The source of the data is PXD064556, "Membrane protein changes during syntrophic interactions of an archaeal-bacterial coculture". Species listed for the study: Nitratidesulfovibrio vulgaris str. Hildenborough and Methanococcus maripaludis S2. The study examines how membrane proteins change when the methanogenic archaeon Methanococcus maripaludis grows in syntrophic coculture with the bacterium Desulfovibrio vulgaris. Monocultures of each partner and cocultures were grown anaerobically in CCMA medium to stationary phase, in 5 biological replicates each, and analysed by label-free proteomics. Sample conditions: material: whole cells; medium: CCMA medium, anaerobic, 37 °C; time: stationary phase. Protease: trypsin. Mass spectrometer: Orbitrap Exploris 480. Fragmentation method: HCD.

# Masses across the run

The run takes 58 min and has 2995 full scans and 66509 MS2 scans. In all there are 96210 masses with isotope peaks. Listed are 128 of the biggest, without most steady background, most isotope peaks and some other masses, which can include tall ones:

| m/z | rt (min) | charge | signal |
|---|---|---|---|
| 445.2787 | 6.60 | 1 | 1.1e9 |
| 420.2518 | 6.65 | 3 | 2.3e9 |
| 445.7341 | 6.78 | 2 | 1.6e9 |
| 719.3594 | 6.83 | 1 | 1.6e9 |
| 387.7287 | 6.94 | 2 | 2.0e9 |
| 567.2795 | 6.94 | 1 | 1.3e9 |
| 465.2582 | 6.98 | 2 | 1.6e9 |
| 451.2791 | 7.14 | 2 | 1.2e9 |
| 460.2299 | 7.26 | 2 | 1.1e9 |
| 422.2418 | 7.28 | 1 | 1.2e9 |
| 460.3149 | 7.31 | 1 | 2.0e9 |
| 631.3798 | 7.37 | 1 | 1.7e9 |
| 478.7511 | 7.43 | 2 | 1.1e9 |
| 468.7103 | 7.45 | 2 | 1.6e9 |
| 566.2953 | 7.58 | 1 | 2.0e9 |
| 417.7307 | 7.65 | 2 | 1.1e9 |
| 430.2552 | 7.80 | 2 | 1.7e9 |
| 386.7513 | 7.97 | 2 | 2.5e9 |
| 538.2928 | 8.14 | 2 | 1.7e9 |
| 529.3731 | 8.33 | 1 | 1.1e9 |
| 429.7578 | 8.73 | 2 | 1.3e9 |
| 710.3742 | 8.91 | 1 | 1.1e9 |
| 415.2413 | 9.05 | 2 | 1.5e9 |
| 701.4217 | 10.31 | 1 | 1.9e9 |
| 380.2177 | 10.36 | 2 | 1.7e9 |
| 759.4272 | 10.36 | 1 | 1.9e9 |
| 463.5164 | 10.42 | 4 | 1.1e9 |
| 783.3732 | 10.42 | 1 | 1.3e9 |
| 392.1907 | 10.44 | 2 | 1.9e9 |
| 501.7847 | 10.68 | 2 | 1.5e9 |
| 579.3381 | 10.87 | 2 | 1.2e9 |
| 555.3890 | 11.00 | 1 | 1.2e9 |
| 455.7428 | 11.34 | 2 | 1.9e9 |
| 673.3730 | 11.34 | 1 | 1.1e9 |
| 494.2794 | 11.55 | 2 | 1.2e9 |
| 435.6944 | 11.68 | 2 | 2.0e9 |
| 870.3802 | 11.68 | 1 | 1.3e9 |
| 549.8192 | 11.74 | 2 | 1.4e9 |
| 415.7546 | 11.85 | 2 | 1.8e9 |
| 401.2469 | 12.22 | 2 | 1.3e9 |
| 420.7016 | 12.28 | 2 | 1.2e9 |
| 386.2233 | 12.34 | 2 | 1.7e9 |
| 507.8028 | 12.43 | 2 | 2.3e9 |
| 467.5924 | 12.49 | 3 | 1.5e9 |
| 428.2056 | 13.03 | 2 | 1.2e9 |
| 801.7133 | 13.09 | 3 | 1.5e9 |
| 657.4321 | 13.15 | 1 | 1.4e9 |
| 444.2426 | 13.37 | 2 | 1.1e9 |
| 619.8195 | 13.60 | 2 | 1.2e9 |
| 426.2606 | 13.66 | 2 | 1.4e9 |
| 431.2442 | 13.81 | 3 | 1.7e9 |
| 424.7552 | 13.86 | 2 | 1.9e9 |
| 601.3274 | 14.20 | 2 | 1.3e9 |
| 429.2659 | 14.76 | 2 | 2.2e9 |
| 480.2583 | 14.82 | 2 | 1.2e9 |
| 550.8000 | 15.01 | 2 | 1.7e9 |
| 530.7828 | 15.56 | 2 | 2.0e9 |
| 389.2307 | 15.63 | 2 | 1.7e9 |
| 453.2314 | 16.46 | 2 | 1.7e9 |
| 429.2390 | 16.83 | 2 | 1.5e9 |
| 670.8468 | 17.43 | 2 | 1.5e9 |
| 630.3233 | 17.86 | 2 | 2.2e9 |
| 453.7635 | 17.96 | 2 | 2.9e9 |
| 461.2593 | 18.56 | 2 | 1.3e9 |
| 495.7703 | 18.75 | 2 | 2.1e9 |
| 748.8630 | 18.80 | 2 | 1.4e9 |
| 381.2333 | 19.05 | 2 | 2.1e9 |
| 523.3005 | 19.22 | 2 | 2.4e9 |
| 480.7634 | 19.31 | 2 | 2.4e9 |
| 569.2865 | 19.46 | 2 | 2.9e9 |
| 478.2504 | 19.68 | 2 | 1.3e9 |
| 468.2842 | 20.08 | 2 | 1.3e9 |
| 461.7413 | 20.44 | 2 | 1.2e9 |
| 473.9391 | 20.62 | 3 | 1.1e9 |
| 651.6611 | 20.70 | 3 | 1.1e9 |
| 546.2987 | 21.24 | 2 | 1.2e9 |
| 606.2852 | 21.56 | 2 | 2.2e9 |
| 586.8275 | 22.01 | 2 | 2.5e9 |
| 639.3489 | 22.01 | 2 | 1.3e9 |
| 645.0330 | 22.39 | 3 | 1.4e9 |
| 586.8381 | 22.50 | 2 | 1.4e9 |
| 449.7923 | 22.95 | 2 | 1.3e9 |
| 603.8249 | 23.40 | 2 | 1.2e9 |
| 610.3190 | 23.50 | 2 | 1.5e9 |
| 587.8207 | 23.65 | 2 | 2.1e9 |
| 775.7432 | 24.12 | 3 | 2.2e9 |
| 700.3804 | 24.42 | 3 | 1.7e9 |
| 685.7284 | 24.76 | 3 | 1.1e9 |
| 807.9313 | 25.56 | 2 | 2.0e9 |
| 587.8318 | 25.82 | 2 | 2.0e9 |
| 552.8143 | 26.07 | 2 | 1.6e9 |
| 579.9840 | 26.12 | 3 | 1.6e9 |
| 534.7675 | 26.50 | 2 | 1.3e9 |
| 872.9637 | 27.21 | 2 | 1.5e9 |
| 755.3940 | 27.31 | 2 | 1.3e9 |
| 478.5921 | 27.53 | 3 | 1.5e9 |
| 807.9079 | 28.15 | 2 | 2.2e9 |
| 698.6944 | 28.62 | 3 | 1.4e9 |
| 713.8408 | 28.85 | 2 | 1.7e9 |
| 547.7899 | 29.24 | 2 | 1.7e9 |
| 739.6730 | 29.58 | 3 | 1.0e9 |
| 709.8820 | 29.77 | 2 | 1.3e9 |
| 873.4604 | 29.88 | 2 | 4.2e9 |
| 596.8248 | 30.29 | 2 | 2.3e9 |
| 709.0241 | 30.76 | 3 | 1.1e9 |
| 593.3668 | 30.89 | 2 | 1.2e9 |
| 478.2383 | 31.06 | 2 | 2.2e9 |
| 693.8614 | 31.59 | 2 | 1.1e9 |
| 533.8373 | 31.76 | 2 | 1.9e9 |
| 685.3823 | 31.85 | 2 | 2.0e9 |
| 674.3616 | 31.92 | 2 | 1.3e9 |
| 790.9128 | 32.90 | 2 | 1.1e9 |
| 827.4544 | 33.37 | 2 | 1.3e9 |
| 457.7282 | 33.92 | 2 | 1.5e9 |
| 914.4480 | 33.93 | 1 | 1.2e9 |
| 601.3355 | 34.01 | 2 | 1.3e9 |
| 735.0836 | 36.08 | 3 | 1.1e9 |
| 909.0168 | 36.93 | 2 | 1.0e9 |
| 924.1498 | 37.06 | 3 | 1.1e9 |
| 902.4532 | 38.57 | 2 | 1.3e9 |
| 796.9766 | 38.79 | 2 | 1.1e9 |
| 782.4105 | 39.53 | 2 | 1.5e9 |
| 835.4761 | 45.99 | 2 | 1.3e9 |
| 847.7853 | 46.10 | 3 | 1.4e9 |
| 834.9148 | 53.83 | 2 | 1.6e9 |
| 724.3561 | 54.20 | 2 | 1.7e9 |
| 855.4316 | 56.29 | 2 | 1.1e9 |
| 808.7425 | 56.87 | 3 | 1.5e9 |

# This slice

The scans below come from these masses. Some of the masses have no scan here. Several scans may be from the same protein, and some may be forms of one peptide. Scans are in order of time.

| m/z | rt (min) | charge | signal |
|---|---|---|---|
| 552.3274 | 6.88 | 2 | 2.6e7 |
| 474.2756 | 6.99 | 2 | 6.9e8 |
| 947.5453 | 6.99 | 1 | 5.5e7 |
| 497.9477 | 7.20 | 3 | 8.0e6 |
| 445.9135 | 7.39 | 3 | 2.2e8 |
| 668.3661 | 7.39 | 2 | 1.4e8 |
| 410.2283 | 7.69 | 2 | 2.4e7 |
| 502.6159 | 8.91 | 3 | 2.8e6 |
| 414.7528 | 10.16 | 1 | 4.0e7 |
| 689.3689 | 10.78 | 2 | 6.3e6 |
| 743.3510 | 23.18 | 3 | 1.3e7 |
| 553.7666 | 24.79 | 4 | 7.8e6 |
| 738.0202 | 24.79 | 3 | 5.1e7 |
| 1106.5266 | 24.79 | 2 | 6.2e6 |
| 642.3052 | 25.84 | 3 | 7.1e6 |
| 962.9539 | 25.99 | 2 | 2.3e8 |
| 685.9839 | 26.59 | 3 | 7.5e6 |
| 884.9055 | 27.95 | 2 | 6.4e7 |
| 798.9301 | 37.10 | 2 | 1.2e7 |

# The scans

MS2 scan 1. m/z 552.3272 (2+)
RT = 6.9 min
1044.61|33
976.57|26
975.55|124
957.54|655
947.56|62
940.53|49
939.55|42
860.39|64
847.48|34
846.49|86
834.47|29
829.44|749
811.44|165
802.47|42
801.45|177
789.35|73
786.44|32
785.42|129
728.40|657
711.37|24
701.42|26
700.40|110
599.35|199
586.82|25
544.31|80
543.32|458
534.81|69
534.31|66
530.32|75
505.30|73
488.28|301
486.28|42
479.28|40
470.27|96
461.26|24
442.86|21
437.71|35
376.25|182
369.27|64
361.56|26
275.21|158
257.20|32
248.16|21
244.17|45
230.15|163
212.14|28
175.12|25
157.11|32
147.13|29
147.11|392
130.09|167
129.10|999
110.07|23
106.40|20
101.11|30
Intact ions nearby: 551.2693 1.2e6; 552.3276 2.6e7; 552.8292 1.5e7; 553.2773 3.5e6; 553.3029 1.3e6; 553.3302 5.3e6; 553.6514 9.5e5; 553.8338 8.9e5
Best match: RIVTEETKK (0.99)
Matched peaks:
147.11 y1 +K
275.21 y2 +K
376.25 y3 +T
505.30 y4 +E
834.47 y7 +VTE
947.56 y8 +I
369.27 b3 +RIV
599.35 b5 +TE
728.40 b6 +E
829.44 b7 +T
957.54 b8 +K
479.28 b8++
129.10 y1-H2O
130.09 y1-NH3
257.20 y2-H2O
488.28 y4-NH3
711.37 b6-NH3
811.44 b7-H2O
939.55 b8-H2O
940.53 b8-NH3
470.27 b8-H2O++
700.40 a6
801.45 a7
543.32 parent-H2O++
230.15 int. TK
101.11 immonium K

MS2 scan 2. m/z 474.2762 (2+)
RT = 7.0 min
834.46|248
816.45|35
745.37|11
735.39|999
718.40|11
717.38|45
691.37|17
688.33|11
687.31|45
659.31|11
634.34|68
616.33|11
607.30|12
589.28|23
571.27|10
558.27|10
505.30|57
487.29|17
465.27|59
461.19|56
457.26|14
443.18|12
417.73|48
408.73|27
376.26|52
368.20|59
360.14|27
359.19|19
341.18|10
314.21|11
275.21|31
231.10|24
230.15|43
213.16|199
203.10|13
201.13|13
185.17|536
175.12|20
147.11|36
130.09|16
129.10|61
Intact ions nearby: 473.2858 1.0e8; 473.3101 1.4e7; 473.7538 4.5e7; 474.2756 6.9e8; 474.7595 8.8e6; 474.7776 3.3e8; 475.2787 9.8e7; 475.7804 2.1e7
Against scan 1, the neutral mass is about 156.10 Da lighter. Recurring here: that scan's y1, y2, y3, y4 and y7. Moved by the same mass: that scan's b3 to 213.16 (b2 here).
Best match: IVTEETKK (0.99)
Matched peaks:
147.11 y1 +K
275.21 y2 +K
376.26 y3 +T
505.30 y4 +E
634.34 y5 +E
735.39 y6 +T
368.20 y6++
834.46 y7 +V
417.73 y7++
213.16 b2 +IV
314.21 b3 +T
129.10 y1-H2O
130.09 y1-NH3
487.29 y4-H2O
616.33 y5-H2O
717.38 y6-H2O
359.19 y6-H2O++
816.45 y7-H2O
408.73 y7-H2O++
185.17 a2
465.27 parent-H2O++
201.13 int. VT
203.10 int. TE-CO
230.15 int. TK
231.10 int. TE
360.14 int. TEE
461.19 int. TEET

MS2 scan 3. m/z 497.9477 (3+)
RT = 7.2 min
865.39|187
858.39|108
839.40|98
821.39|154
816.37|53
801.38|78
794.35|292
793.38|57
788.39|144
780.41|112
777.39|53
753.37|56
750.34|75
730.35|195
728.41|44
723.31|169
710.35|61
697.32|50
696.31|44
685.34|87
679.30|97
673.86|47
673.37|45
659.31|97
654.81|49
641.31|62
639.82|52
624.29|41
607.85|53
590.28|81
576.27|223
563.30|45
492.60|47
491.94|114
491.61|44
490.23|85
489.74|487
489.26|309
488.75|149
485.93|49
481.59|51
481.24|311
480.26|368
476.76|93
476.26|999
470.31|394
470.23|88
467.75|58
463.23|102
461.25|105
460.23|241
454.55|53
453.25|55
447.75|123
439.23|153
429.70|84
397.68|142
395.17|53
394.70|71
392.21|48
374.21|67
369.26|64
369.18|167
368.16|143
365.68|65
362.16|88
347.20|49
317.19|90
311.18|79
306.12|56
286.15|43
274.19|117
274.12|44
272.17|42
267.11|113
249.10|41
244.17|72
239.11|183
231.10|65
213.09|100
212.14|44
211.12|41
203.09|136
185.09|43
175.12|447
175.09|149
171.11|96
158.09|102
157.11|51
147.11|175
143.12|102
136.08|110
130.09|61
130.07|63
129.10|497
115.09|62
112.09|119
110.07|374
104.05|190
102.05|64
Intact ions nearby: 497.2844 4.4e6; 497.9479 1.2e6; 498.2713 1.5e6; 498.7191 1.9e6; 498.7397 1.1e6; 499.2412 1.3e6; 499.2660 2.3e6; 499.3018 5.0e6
Best match: RIVTEETKKEMK (0.25)
Matched peaks:
147.11 y1 +K
369.26 b3 +RIV
470.31 b4 +T
728.41 b6 +EE
607.85 b10++
673.37 b11++ +M
129.10 y1-H2O
130.09 y1-NH3
374.21 y6-NH3++
491.94 parent-H2O+++
102.05 immonium E
104.05 immonium M
112.09 immonium R-NH3
673.86 b11++ iso1

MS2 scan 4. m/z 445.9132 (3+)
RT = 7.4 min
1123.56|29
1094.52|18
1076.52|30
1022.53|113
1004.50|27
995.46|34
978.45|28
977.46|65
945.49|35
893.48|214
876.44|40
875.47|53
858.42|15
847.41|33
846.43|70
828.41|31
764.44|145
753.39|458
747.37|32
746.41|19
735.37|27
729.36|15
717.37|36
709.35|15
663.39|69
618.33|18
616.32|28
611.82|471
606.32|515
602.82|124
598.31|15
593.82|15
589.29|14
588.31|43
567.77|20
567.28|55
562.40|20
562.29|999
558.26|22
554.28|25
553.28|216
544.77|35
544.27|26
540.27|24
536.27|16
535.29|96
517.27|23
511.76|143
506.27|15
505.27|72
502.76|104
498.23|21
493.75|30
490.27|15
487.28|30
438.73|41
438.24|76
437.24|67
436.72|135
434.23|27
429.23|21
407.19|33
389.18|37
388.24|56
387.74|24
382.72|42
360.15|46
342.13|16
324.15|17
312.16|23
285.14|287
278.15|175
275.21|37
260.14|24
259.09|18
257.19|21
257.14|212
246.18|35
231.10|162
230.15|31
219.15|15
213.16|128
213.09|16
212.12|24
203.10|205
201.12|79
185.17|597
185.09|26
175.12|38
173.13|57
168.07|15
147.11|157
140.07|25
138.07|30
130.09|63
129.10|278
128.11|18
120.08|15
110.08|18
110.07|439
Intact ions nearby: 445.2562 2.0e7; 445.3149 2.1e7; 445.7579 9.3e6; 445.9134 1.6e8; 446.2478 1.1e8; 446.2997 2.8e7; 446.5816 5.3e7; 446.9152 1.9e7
Compared with scan 2, the neutral mass is about 388.18 Da heavier. Shared peaks include that scan's b2 and y1. Shifted by that mass, divided by the ion's charge: that scan's y2 to 663.39 (y5 here), y3 to 764.44 (y6 here), y4 to 893.48 (y7 here), y5 to 1022.53 (y8 here), y6++ to 562.29 (y9++ here).
Best match: IVTEETKKEMK (0.99)
Matched peaks:
147.11 y1 +K
278.15 y2 +M
407.19 y3 +E
535.29 y4 +K
663.39 y5 +K
764.44 y6 +T
382.72 y6++
893.48 y7 +E
1022.53 y8 +E
511.76 y8++
562.29 y9++ +T
611.82 y10++ +V
213.16 b2 +IV
129.10 y1-H2O
130.09 y1-NH3
260.14 y2-H2O
389.18 y3-H2O
875.47 y7-H2O
438.24 y7-H2O++
438.73 y7-NH3++
1004.50 y8-H2O
502.76 y8-H2O++
553.28 y9-H2O++
602.82 y10-H2O++
554.28 b5-H2O
185.17 a2
173.13 int. VT-CO
201.12 int. VT
203.10 int. TE-CO
213.09 int. TE-H2O
230.15 int. TK
231.10 int. TE
259.09 int. EE

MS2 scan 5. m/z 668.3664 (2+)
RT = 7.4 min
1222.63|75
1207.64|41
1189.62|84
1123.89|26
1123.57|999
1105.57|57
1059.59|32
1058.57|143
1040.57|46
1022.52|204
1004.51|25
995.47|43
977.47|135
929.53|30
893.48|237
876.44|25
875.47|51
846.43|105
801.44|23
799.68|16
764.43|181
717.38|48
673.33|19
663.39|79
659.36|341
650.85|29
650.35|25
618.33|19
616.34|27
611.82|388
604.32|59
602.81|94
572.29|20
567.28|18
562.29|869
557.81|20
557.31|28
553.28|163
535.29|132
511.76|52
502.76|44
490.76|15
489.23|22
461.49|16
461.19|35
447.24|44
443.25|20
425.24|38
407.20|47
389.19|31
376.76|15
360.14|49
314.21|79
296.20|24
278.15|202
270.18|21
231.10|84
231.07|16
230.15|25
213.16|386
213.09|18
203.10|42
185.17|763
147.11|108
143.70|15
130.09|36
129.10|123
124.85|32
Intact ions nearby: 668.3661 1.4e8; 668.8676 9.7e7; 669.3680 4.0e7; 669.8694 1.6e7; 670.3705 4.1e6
The same neutral mass as scan 4, at another charge and at about the same time. Shared peaks include scan 4's y4, y5, y6, y7, y8, y8++, y9++ and y10++.
Best match: IVTEETKKEMK (0.99)
Matched peaks:
147.11 y1 +K
278.15 y2 +M
407.20 y3 +E
535.29 y4 +K
663.39 y5 +K
764.43 y6 +T
893.48 y7 +E
447.24 y7++
1022.52 y8 +E
511.76 y8++
1123.57 y9 +T
562.29 y9++
1222.63 y10 +V
611.82 y10++
213.16 b2 +IV
314.21 b3 +T
443.25 b4 +E
572.29 b5 +E
801.44 b7 +TK
929.53 b8 +K
1058.57 b9 +E
1189.62 b10 +M
129.10 y1-H2O
130.09 y1-NH3
389.19 y3-H2O
875.47 y7-H2O
1004.51 y8-H2O
502.76 y8-H2O++
1105.57 y9-H2O
553.28 y9-H2O++
602.81 y10-H2O++
296.20 b3-H2O
425.24 b4-H2O
1040.57 b9-H2O
185.17 a2
659.36 parent-H2O++
203.10 int. TE-CO
213.09 int. TE-H2O
230.15 int. TK
231.10 int. TE
360.14 int. TEE
461.19 int. TEET

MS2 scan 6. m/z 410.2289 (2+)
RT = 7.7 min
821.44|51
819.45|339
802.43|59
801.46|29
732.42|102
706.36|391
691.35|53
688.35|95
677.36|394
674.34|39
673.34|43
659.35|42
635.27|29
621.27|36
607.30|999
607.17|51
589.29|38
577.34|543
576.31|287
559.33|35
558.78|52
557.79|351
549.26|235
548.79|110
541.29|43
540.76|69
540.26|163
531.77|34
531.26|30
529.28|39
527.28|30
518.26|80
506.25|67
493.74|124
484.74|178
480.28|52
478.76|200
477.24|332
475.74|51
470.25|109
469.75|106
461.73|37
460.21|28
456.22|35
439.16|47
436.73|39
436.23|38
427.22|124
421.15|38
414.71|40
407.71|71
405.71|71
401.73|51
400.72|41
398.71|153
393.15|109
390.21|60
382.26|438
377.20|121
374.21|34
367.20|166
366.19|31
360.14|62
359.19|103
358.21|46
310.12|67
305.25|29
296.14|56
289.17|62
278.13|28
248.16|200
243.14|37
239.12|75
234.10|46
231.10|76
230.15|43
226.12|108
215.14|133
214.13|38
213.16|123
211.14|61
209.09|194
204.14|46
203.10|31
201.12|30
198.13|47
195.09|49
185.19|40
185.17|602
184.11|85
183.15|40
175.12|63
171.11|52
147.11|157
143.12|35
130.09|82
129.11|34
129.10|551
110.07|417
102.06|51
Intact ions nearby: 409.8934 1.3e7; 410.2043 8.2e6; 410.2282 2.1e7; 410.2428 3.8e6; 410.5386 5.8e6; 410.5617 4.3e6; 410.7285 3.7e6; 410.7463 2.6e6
Compared with scan 2, the neutral mass is about 128.09 Da lighter. Shared peaks include scan 2's b2 and y1. Moved by the same mass: that scan's y3 to 248.16 (y2 here), y4 to 377.20 (y3 here), y5 to 506.25 (y4 here), y6 to 607.30 (y5 here), y7 to 706.36 (y6 here).
Best match: IVTEETK (0.99)
Matched peaks:
147.11 y1 +K
248.16 y2 +T
377.20 y3 +E
506.25 y4 +E
607.30 y5 +T
706.36 y6 +V
213.16 b2 +IV
673.34 b6
129.10 y1-H2O
130.09 y1-NH3
230.15 y2-H2O
359.19 y3-H2O
589.29 y5-H2O
688.35 y6-H2O
185.17 a2
819.45 parent
360.14 int. TEE
102.06 immonium E

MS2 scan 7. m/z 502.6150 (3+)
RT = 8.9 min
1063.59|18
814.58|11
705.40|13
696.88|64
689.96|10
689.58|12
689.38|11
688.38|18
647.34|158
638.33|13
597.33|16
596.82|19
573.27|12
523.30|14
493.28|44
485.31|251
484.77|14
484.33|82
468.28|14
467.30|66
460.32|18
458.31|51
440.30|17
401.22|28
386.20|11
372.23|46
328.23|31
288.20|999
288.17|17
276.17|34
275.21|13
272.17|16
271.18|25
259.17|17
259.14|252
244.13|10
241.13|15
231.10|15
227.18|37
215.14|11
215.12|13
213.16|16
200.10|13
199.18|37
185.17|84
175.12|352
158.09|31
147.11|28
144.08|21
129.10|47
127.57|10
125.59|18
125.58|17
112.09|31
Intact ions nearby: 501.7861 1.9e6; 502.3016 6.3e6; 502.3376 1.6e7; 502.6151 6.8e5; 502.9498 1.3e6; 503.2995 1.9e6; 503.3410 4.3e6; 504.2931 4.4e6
Relative to scan 5, this peptide measures about 170.10 Da heavier. Shared peaks include scan 5's b2 and y1. Moved by the same mass, divided by the ion's charge: scan 5's y4 to 705.40 (y5 here), y7 to 1063.59 (y8 here), y8++ to 596.82 (y9++ here), y9++ to 647.34 (y10++ here), y10++ to 696.88 (y11++ here).
Best match: IVTEETKK[+42.0106]EMKK (0.85); alternatively IVTEETKKEMK[+42.0106]K (0.05)
The fragments leave the site open.
Matched peaks, assuming the first:
147.11 y1 +K
275.21 y2 +K
705.40 y5 +K[+42.0106]EM
1063.59 y8 +ETK
596.82 y9++ +E
647.34 y10++ +T
696.88 y11++ +V
213.16 b2 +IV
401.22 b7++
129.10 y1-H2O
259.14 y4-H2O++
688.38 y5-NH3
523.30 y8-H2O++
638.33 y10-H2O++
185.17 a2

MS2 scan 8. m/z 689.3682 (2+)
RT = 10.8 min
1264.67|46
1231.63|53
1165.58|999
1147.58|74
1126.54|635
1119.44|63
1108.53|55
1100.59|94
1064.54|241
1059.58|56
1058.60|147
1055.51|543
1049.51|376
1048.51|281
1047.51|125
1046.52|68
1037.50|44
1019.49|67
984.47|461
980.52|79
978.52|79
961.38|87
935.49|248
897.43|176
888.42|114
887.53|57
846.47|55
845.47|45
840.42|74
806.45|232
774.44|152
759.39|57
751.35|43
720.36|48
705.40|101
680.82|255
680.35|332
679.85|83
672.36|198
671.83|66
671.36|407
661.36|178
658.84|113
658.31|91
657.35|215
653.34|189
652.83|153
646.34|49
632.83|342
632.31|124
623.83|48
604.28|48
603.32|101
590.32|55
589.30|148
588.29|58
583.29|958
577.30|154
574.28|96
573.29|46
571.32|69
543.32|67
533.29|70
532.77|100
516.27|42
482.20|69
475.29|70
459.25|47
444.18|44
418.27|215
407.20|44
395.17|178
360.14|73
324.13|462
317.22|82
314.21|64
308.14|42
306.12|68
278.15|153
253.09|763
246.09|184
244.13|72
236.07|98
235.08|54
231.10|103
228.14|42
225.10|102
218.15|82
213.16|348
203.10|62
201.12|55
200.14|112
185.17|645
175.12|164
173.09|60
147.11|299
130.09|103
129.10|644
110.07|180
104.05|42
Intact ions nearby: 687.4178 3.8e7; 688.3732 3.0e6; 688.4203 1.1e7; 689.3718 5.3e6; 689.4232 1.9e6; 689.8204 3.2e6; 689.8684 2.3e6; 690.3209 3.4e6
Compared with scan 5, this peptide measures about 42.00 Da heavier. Recurring here: scan 5's b2, b3, y1, y2 and y3. Moved by the same mass: that scan's b9 to 1100.59, b10 to 1231.63, y4 to 577.30, y5 to 705.40, y6 to 806.45.
Best match: IVTEETKK[+42.0106]EMK (0.90)
Matched peaks:
147.11 y1 +K
278.15 y2 +M
407.20 y3 +E
577.30 y4 +K[+42.0106]
705.40 y5 +K
806.45 y6 +T
935.49 y7 +E
1064.54 y8 +E
532.77 y8++
1165.58 y9 +T
583.29 y9++
632.83 y10++ +V
213.16 b2 +IV
314.21 b3 +T
1100.59 b9
1231.63 b10 +M
129.10 y1-H2O
130.09 y1-NH3
459.25 y7-H2O++
1046.52 y8-H2O
1047.51 y8-NH3
1147.58 y9-H2O
623.83 y10-H2O++
185.17 a2
360.14 int. TEE
104.05 immonium M

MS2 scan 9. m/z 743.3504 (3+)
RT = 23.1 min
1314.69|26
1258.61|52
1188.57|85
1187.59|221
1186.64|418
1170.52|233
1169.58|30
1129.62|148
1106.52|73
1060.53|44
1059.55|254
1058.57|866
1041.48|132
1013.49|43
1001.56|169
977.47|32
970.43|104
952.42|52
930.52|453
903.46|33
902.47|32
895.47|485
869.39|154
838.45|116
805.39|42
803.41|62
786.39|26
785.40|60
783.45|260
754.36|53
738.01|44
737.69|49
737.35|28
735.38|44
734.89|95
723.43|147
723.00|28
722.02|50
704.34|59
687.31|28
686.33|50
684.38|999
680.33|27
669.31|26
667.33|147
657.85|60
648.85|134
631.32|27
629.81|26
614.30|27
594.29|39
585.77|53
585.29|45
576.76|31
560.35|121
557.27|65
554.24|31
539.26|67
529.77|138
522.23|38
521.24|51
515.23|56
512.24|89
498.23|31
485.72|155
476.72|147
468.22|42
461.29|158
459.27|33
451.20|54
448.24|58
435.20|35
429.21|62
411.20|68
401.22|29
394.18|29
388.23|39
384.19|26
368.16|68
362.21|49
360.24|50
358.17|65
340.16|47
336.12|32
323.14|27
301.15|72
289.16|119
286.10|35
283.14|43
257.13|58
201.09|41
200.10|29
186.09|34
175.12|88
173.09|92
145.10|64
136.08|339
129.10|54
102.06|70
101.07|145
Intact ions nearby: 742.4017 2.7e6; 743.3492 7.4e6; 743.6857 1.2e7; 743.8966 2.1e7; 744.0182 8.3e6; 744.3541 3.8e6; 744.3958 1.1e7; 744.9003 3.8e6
Best match: M[+15.9949]RYSISDTAEYGDYVTGKR (0.99)
Matched peaks:
175.12 y1 +R
360.24 y3 +GK
461.29 y4 +T
560.35 y5 +V
362.21 y6++ +Y
838.45 y7 +D
895.47 y8 +G
448.24 y8++
529.77 y9++ +Y
594.29 y10++ +E
1258.61 y11 +A
629.81 y11++
680.33 y12++ +T
554.24 b4
667.33 b5 +I
754.36 b6 +S
869.39 b7 +D
435.20 b7++
970.43 b8 +T
485.72 b8++
1041.48 b9 +A
521.24 b9++
1170.52 b10 +E
585.29 y10-H2O++
805.39 b7-CH4SO
952.42 b8-H2O
476.72 b8-H2O++
977.47 b9-CH4SO
512.24 b9-H2O++
1106.52 b10-CH4SO
576.76 b10-H2O++
722.02 parent-CH4SO+++
737.35 parent-H2O+++
336.12 int. YGD
102.06 immonium E
136.08 immonium Y
737.69 parent-H2O+++ iso1
Likely co-fragmented peptide: TAQGAGAFVPQAVGGR (2+), giving b2 173.09, y3 289.16, b3 301.15, b4 358.17, y4 388.23, b5 429.21, y5 459.27, b7 557.27, y7 684.38, b8 704.34, y8 783.45, b9 803.41, y9 930.52, y10 1001.56, y12 1129.62, y13 1186.64

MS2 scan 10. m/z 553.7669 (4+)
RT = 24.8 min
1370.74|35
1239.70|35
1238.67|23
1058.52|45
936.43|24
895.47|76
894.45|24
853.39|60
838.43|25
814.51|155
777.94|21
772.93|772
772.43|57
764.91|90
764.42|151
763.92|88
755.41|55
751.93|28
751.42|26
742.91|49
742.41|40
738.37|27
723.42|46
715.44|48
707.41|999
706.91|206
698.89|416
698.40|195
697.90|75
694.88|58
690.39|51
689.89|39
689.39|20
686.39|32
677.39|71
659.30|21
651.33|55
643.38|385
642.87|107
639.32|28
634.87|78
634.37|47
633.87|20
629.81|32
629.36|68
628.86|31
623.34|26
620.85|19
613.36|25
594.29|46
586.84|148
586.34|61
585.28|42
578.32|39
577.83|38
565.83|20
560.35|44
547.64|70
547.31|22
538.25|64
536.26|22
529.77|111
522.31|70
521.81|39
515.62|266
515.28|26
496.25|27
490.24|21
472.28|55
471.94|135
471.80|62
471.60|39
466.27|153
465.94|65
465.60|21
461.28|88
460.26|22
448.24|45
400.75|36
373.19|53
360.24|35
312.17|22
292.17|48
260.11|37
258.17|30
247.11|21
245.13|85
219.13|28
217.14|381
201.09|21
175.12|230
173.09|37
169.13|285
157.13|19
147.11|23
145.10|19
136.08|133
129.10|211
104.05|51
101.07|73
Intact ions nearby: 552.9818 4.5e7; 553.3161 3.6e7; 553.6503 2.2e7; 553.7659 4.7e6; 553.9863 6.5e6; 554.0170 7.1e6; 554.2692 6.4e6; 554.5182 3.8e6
Compared with scan 9, the neutral mass is about 15.99 Da lighter. The peaks in common include scan 9's y3, y4, y5, y8, y8++, y9++, y10++ and y11++. Shifted by that mass: scan 9's b4 to 538.25, b5 to 651.33, b6 to 738.37, b7 to 853.39.
Best match: MRYSISDTAEYGDYVTGKR (0.90)
Matched peaks:
175.12 y1 +R
360.24 y3 +GK
461.28 y4 +T
560.35 y5 +V
723.42 y6 +Y
895.47 y8 +GD
448.24 y8++
1058.52 y9 +Y
529.77 y9++
594.29 y10++ +E
629.81 y11++ +A
538.25 b4
651.33 b5 +I
738.37 b6 +S
853.39 b7 +D
659.30 b11++
585.28 y10-H2O++
936.43 b8-H2O
623.34 a5
104.05 immonium M
136.08 immonium Y

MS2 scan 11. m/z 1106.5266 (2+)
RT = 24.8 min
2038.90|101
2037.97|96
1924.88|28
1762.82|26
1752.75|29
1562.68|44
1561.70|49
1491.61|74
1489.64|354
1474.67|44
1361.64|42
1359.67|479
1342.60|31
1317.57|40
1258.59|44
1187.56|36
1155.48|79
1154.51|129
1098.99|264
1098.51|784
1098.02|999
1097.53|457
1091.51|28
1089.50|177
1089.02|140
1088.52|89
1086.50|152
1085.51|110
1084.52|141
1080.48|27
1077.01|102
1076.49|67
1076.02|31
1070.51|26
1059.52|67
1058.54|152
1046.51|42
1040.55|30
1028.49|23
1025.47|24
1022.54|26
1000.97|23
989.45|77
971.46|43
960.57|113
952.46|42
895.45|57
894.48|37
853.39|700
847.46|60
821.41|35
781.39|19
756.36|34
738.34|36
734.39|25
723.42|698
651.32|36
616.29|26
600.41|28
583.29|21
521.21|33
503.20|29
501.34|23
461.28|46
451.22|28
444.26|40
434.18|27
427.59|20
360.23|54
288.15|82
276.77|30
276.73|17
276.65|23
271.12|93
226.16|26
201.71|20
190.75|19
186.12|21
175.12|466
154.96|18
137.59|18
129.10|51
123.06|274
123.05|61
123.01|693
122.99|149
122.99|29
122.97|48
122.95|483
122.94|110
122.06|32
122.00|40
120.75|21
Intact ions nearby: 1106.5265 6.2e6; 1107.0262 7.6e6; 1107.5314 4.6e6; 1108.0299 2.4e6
Same neutral mass as scan 10, in a different charge state and at about the same time. Recurring here: that scan's b5, b7, y1, y3, y4, y6, y8 and y9.
Best match: MRYSISDTAEYGDYVTGKR (0.99)
Matched peaks:
175.12 y1 +R
360.23 y3 +GK
461.28 y4 +T
723.42 y6 +YV
895.45 y8 +GD
1058.54 y9 +Y
1187.56 y10 +E
1258.59 y11 +A
1359.67 y12 +T
1474.67 y13 +D
1561.70 y14 +S
1924.88 y17 +YSI
288.15 b2 +MR
451.22 b3 +Y
651.32 b5 +SI
853.39 b7 +SD
1025.47 b9 +TA
1154.51 b10 +E
1317.57 b11 +Y
1489.64 b13 +GD
444.26 y4-NH3
821.41 y7-NH3
271.12 b2-NH3
434.18 b3-NH3
521.21 b4-NH3
1097.53 parent-H2O++
1098.02 parent-NH3++
186.12 int. GK

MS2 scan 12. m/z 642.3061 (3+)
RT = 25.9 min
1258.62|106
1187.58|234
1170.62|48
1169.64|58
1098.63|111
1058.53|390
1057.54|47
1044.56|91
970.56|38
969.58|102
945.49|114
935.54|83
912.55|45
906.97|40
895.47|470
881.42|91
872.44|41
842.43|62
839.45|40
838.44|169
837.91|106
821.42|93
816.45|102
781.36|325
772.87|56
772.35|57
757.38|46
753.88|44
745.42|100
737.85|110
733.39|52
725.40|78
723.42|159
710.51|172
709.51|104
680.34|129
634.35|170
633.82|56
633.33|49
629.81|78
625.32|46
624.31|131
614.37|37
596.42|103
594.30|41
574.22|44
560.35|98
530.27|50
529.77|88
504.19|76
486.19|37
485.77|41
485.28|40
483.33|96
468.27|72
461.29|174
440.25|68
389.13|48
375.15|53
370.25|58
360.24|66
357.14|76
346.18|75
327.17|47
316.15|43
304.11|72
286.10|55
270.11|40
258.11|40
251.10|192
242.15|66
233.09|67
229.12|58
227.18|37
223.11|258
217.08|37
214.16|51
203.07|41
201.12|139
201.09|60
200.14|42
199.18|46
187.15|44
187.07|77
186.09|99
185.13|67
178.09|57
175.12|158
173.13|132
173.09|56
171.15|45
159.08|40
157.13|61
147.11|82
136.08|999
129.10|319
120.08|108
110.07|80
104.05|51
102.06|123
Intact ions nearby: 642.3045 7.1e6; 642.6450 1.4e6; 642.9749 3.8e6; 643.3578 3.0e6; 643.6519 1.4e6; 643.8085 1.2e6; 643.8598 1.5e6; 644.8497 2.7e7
Relative to scan 10, the neutral mass is about 287.14 Da lighter. The peaks in common include that scan's y4, y5, y6, y8, y9, y9++, y10++ and y11++. Shifted by that mass: scan 10's b4 to 251.10 (b2 here).
Best match: YSISDTAEYGDYVTGKR (0.99)
Matched peaks:
175.12 y1 +R
360.24 y3 +GK
461.29 y4 +T
560.35 y5 +V
723.42 y6 +Y
895.47 y8 +GD
1058.53 y9 +Y
529.77 y9++
1187.58 y10 +E
594.30 y10++
1258.62 y11 +A
629.81 y11++
680.34 y12++ +T
737.85 y13++ +D
781.36 y14++ +S
837.91 y15++ +I
881.42 y16++ +S
251.10 b2 +YS
821.42 y7-NH3
772.35 y14-H2O++
233.09 b2-H2O
346.18 b3-H2O
223.11 a2
159.08 int. TG
173.09 int. TA
173.13 int. SI-CO
201.09 int. AE
201.12 int. SI
203.07 int. SD
217.08 int. DT
286.10 int. SDT-H2O
304.11 int. SDT
316.15 int. ISD
375.15 int. SDTA
102.06 immonium E
136.08 immonium Y

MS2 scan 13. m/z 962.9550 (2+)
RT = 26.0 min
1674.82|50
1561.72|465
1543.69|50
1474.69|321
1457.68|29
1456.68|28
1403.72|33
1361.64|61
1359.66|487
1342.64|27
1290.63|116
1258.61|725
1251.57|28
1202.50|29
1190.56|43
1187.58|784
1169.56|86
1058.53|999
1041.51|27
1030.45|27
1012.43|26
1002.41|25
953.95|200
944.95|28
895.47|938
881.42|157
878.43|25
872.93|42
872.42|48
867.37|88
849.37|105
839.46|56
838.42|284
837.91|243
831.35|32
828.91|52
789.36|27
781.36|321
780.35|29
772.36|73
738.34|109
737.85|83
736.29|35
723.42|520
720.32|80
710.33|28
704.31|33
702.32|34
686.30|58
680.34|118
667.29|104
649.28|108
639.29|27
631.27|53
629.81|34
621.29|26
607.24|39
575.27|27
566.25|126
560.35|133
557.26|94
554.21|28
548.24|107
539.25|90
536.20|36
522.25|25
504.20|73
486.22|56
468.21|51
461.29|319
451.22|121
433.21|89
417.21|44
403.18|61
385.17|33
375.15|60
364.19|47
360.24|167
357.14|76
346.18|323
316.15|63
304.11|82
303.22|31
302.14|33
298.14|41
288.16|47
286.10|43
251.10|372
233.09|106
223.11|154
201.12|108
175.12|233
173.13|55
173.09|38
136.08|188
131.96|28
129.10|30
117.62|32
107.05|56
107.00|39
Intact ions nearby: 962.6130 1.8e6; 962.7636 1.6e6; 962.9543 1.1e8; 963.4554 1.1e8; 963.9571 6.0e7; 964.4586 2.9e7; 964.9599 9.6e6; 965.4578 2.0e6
The same neutral mass as scan 12, at another charge and at about the same time. Recurring here: scan 12's y10, y11, y11++, y12++, y13++, y14++, y15++ and y16++.
Best match: YSISDTAEYGDYVTGKR (0.99)
Matched peaks:
175.12 y1 +R
303.22 y2 +K
360.24 y3 +G
461.29 y4 +T
560.35 y5 +V
723.42 y6 +Y
895.47 y8 +GD
1058.53 y9 +Y
1187.58 y10 +E
1258.61 y11 +A
629.81 y11++
1359.66 y12 +T
680.34 y12++
1474.69 y13 +D
737.85 y13++
1561.72 y14 +S
781.36 y14++
837.91 y15++ +I
881.42 y16++ +S
251.10 b2 +YS
364.19 b3 +I
451.22 b4 +S
566.25 b5 +D
738.34 b7 +TA
867.37 b8 +E
1030.45 b9 +Y
878.43 y8-NH3
1041.51 y9-NH3
1169.56 y10-H2O
1342.64 y12-NH3
1456.68 y13-H2O
772.36 y14-H2O++
828.91 y15-H2O++
872.42 y16-H2O++
233.09 b2-H2O
346.18 b3-H2O
433.21 b4-H2O
548.24 b5-H2O
720.32 b7-H2O
849.37 b8-H2O
1012.43 b9-H2O
223.11 a2
953.95 parent-H2O++
173.09 int. TA
173.13 int. SI-CO
201.12 int. SI
286.10 int. SDT-H2O
288.16 int. SIS
298.14 int. ISD-H2O
302.14 int. TAE
304.11 int. SDT
316.15 int. ISD
375.15 int. SDTA
403.18 int. SISD
136.08 immonium Y
1457.68 y13-H2O iso1

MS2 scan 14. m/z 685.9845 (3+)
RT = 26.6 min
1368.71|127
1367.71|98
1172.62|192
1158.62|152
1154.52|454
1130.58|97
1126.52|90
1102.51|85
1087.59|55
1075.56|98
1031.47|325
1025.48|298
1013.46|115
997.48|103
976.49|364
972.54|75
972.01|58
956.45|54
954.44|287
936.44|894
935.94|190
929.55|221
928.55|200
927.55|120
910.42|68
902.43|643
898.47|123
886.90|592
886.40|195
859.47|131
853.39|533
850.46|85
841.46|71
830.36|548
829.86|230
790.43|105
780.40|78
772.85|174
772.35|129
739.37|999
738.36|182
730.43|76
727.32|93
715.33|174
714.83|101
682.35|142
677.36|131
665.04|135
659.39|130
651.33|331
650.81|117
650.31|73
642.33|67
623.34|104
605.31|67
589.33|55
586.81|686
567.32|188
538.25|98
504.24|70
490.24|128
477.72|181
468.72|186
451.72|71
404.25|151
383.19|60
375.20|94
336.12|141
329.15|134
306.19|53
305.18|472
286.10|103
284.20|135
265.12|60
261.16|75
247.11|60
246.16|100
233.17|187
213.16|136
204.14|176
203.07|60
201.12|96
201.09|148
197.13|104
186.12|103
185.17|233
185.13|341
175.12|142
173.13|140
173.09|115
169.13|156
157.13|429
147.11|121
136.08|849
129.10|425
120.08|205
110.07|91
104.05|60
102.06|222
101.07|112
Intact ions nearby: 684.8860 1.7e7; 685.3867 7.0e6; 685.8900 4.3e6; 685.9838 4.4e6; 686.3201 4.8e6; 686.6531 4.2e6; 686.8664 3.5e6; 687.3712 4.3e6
Relative to scan 10, this peptide measures about 156.11 Da lighter. Shared peaks include that scan's b4, b5, b6 and b7. Moved by the same mass: that scan's y3 to 204.14 (y2 here), y4 to 305.18 (y3 here), y5 to 404.25 (y4 here), y6 to 567.32 (y5 here), y8 to 739.37 (y7 here).
Best match: MRYSISDTAEYGDYVTGK (0.99)
Matched peaks:
147.11 y1 +K
204.14 y2 +G
305.18 y3 +T
404.25 y4 +V
567.32 y5 +Y
682.35 y6 +D
739.37 y7 +G
902.43 y8 +Y
451.72 y8++
1031.47 y9 +E
1102.51 y10 +A
538.25 b4
651.33 b5 +I
738.36 b6 +S
853.39 b7 +D
954.44 b8 +T
477.72 b8++
1025.48 b9 +A
1154.52 b10 +E
129.10 y1-H2O
186.12 y2-H2O
1013.46 y9-H2O
936.44 b8-H2O
468.72 b8-H2O++
504.24 b9-H2O++
623.34 a5
997.48 a9
1126.52 a10
173.09 int. TA
201.09 int. AE
203.07 int. SD
336.12 int. YGD
102.06 immonium E
104.05 immonium M
136.08 immonium Y
Likely co-fragmented peptide: TVPVGEMAVNISR (2+), giving y1 175.12, b2 201.12, y6 659.39, y9 976.49, y10 1075.56, y11 1172.62

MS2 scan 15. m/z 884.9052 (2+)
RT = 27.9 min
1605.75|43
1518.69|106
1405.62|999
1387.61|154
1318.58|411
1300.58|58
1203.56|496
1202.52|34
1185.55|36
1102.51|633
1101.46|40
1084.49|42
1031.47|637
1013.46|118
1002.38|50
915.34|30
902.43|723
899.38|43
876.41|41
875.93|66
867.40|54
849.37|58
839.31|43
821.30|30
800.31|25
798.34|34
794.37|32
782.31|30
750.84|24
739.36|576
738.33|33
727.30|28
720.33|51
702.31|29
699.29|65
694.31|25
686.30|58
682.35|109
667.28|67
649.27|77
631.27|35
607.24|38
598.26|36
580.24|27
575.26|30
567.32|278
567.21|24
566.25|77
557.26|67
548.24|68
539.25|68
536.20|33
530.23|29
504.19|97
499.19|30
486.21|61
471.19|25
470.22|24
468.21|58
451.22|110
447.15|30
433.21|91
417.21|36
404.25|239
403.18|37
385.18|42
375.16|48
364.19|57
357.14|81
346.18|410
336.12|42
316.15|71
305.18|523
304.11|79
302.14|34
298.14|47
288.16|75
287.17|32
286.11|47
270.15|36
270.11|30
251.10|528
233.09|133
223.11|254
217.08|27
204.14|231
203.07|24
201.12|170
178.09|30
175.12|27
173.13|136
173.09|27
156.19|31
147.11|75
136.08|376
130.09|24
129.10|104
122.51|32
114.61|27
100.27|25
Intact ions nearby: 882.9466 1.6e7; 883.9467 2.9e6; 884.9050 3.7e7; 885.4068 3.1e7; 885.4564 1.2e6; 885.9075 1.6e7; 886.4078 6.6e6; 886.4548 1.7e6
Compared with scan 13, this peptide measures about 156.10 Da lighter. The peaks in common include scan 13's b2, b3, b4, b5 and b7. Moved by the same mass: that scan's y2 to 147.11 (y1 here), y3 to 204.14 (y2 here), y4 to 305.18 (y3 here), y5 to 404.25 (y4 here), y6 to 567.32 (y5 here).
Best match: YSISDTAEYGDYVTGK (0.99)
Matched peaks:
147.11 y1 +K
204.14 y2 +G
305.18 y3 +T
404.25 y4 +V
567.32 y5 +Y
682.35 y6 +D
739.36 y7 +G
902.43 y8 +Y
1031.47 y9 +E
1102.51 y10 +A
1203.56 y11 +T
1318.58 y12 +D
1405.62 y13 +S
1518.69 y14 +I
1605.75 y15 +S
251.10 b2 +YS
364.19 b3 +I
451.22 b4 +S
566.25 b5 +D
738.33 b7 +TA
129.10 y1-H2O
130.09 y1-NH3
287.17 y3-H2O
288.16 y3-NH3
1013.46 y9-H2O
1185.55 y11-H2O
1300.58 y12-H2O
1387.61 y13-H2O
694.31 y13-H2O++
794.37 y15-H2O++
233.09 b2-H2O
346.18 b3-H2O
433.21 b4-H2O
548.24 b5-H2O
720.33 b7-H2O
849.37 b8-H2O
223.11 a2
173.09 int. TA
173.13 int. SI-CO
201.12 int. SI
203.07 int. SD
217.08 int. DT
286.11 int. SDT-H2O
298.14 int. ISD-H2O
302.14 int. TAE
304.11 int. SDT
316.15 int. ISD
336.12 int. YGD
375.16 int. SDTA
403.18 int. SISD
499.19 int. YGDY
136.08 immonium Y

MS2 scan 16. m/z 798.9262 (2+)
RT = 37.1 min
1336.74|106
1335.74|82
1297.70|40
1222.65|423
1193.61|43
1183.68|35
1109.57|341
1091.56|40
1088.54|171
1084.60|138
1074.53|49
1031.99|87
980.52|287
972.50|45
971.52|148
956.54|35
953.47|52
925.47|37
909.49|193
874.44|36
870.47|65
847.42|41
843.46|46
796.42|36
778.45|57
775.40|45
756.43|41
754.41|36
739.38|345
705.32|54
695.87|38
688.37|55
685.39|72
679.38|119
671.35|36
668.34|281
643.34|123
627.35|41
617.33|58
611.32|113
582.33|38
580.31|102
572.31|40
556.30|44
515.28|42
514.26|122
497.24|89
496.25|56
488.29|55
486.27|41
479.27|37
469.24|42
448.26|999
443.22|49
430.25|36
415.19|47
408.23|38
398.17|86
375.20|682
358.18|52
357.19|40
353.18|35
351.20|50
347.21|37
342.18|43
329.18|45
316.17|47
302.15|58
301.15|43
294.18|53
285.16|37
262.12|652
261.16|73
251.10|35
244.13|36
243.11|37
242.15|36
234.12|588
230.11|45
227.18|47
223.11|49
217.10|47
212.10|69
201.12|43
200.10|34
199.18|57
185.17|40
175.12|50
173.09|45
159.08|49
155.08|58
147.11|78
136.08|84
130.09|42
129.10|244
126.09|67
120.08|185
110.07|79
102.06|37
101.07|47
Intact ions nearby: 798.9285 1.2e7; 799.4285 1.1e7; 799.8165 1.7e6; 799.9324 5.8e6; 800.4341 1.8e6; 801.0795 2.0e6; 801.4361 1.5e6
Best match: NFILEAK[+42.0106]AGYPGFK (0.99)
Matched peaks:
147.11 y1 +K
294.18 y2 +F
351.20 y3 +G
448.26 y4 +P
611.32 y5 +Y
668.34 y6 +G
739.38 y7 +A
909.49 y8 +K[+42.0106]
980.52 y9 +A
1109.57 y10 +E
1222.65 y11 +L
1335.74 y12 +I
262.12 b2 +NF
375.20 b3 +I
488.29 b4 +L
617.33 b5 +E
688.37 b6 +A
129.10 y1-H2O
130.09 y1-NH3
1091.56 y10-H2O
358.18 b3-NH3
234.12 a2
347.21 a3
155.08 int. PG
199.18 int. IL-CO
227.18 int. IL
242.15 int. AK[+42.0106]
302.15 int. PGF
102.06 immonium E
120.08 immonium F
126.09 immonium K(ac)-NH3
136.08 immonium Y
1336.74 y12 iso1

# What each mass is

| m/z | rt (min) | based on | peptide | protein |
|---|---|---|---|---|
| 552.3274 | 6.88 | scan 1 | RIVTEETKK | ilvC |
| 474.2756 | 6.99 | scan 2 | IVTEETKK | ilvC |
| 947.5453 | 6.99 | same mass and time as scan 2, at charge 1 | IVTEETKK | ilvC |
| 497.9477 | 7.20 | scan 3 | RIVTEETKKEMK (only a guess) | ilvC, if the peptide is right |
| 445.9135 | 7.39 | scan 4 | IVTEETKKEMK | ilvC |
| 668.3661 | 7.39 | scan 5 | IVTEETKKEMK | ilvC |
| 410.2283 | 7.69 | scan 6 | IVTEETK | ilvC |
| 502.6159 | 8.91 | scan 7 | IVTEETKK[+42.0106]EMKK (site uncertain) | ilvC |
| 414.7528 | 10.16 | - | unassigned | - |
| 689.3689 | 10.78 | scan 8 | IVTEETKK[+42.0106]EMK | ilvC |
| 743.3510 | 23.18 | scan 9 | M[+15.9949]RYSISDTAEYGDYVTGKR | ilvC |
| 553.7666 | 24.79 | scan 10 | MRYSISDTAEYGDYVTGKR | ilvC |
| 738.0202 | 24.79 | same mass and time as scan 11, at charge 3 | MRYSISDTAEYGDYVTGKR | ilvC |
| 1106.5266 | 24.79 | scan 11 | MRYSISDTAEYGDYVTGKR | ilvC |
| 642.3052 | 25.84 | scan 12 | YSISDTAEYGDYVTGKR | ilvC |
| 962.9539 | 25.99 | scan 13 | YSISDTAEYGDYVTGKR | ilvC |
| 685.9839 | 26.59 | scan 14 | MRYSISDTAEYGDYVTGK | ilvC |
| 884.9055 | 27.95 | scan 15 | YSISDTAEYGDYVTGK | ilvC |
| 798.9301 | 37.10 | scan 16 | NFILEAK[+42.0106]AGYPGFK | ilvC |

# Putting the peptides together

- Scans 1, 2, 4, 5, 6, 7, 8, 9, 10, 11, 12, 13, 14, 15 and 16: 10 peptides of Ketol-acid reductoisomerase (NADP(+)) (ilvC, Q72CA6, Nitratidesulfovibrio vulgaris). These scans cover residues 246-276 and 289-302 of its 331 residues. Scan 3 may belong here too.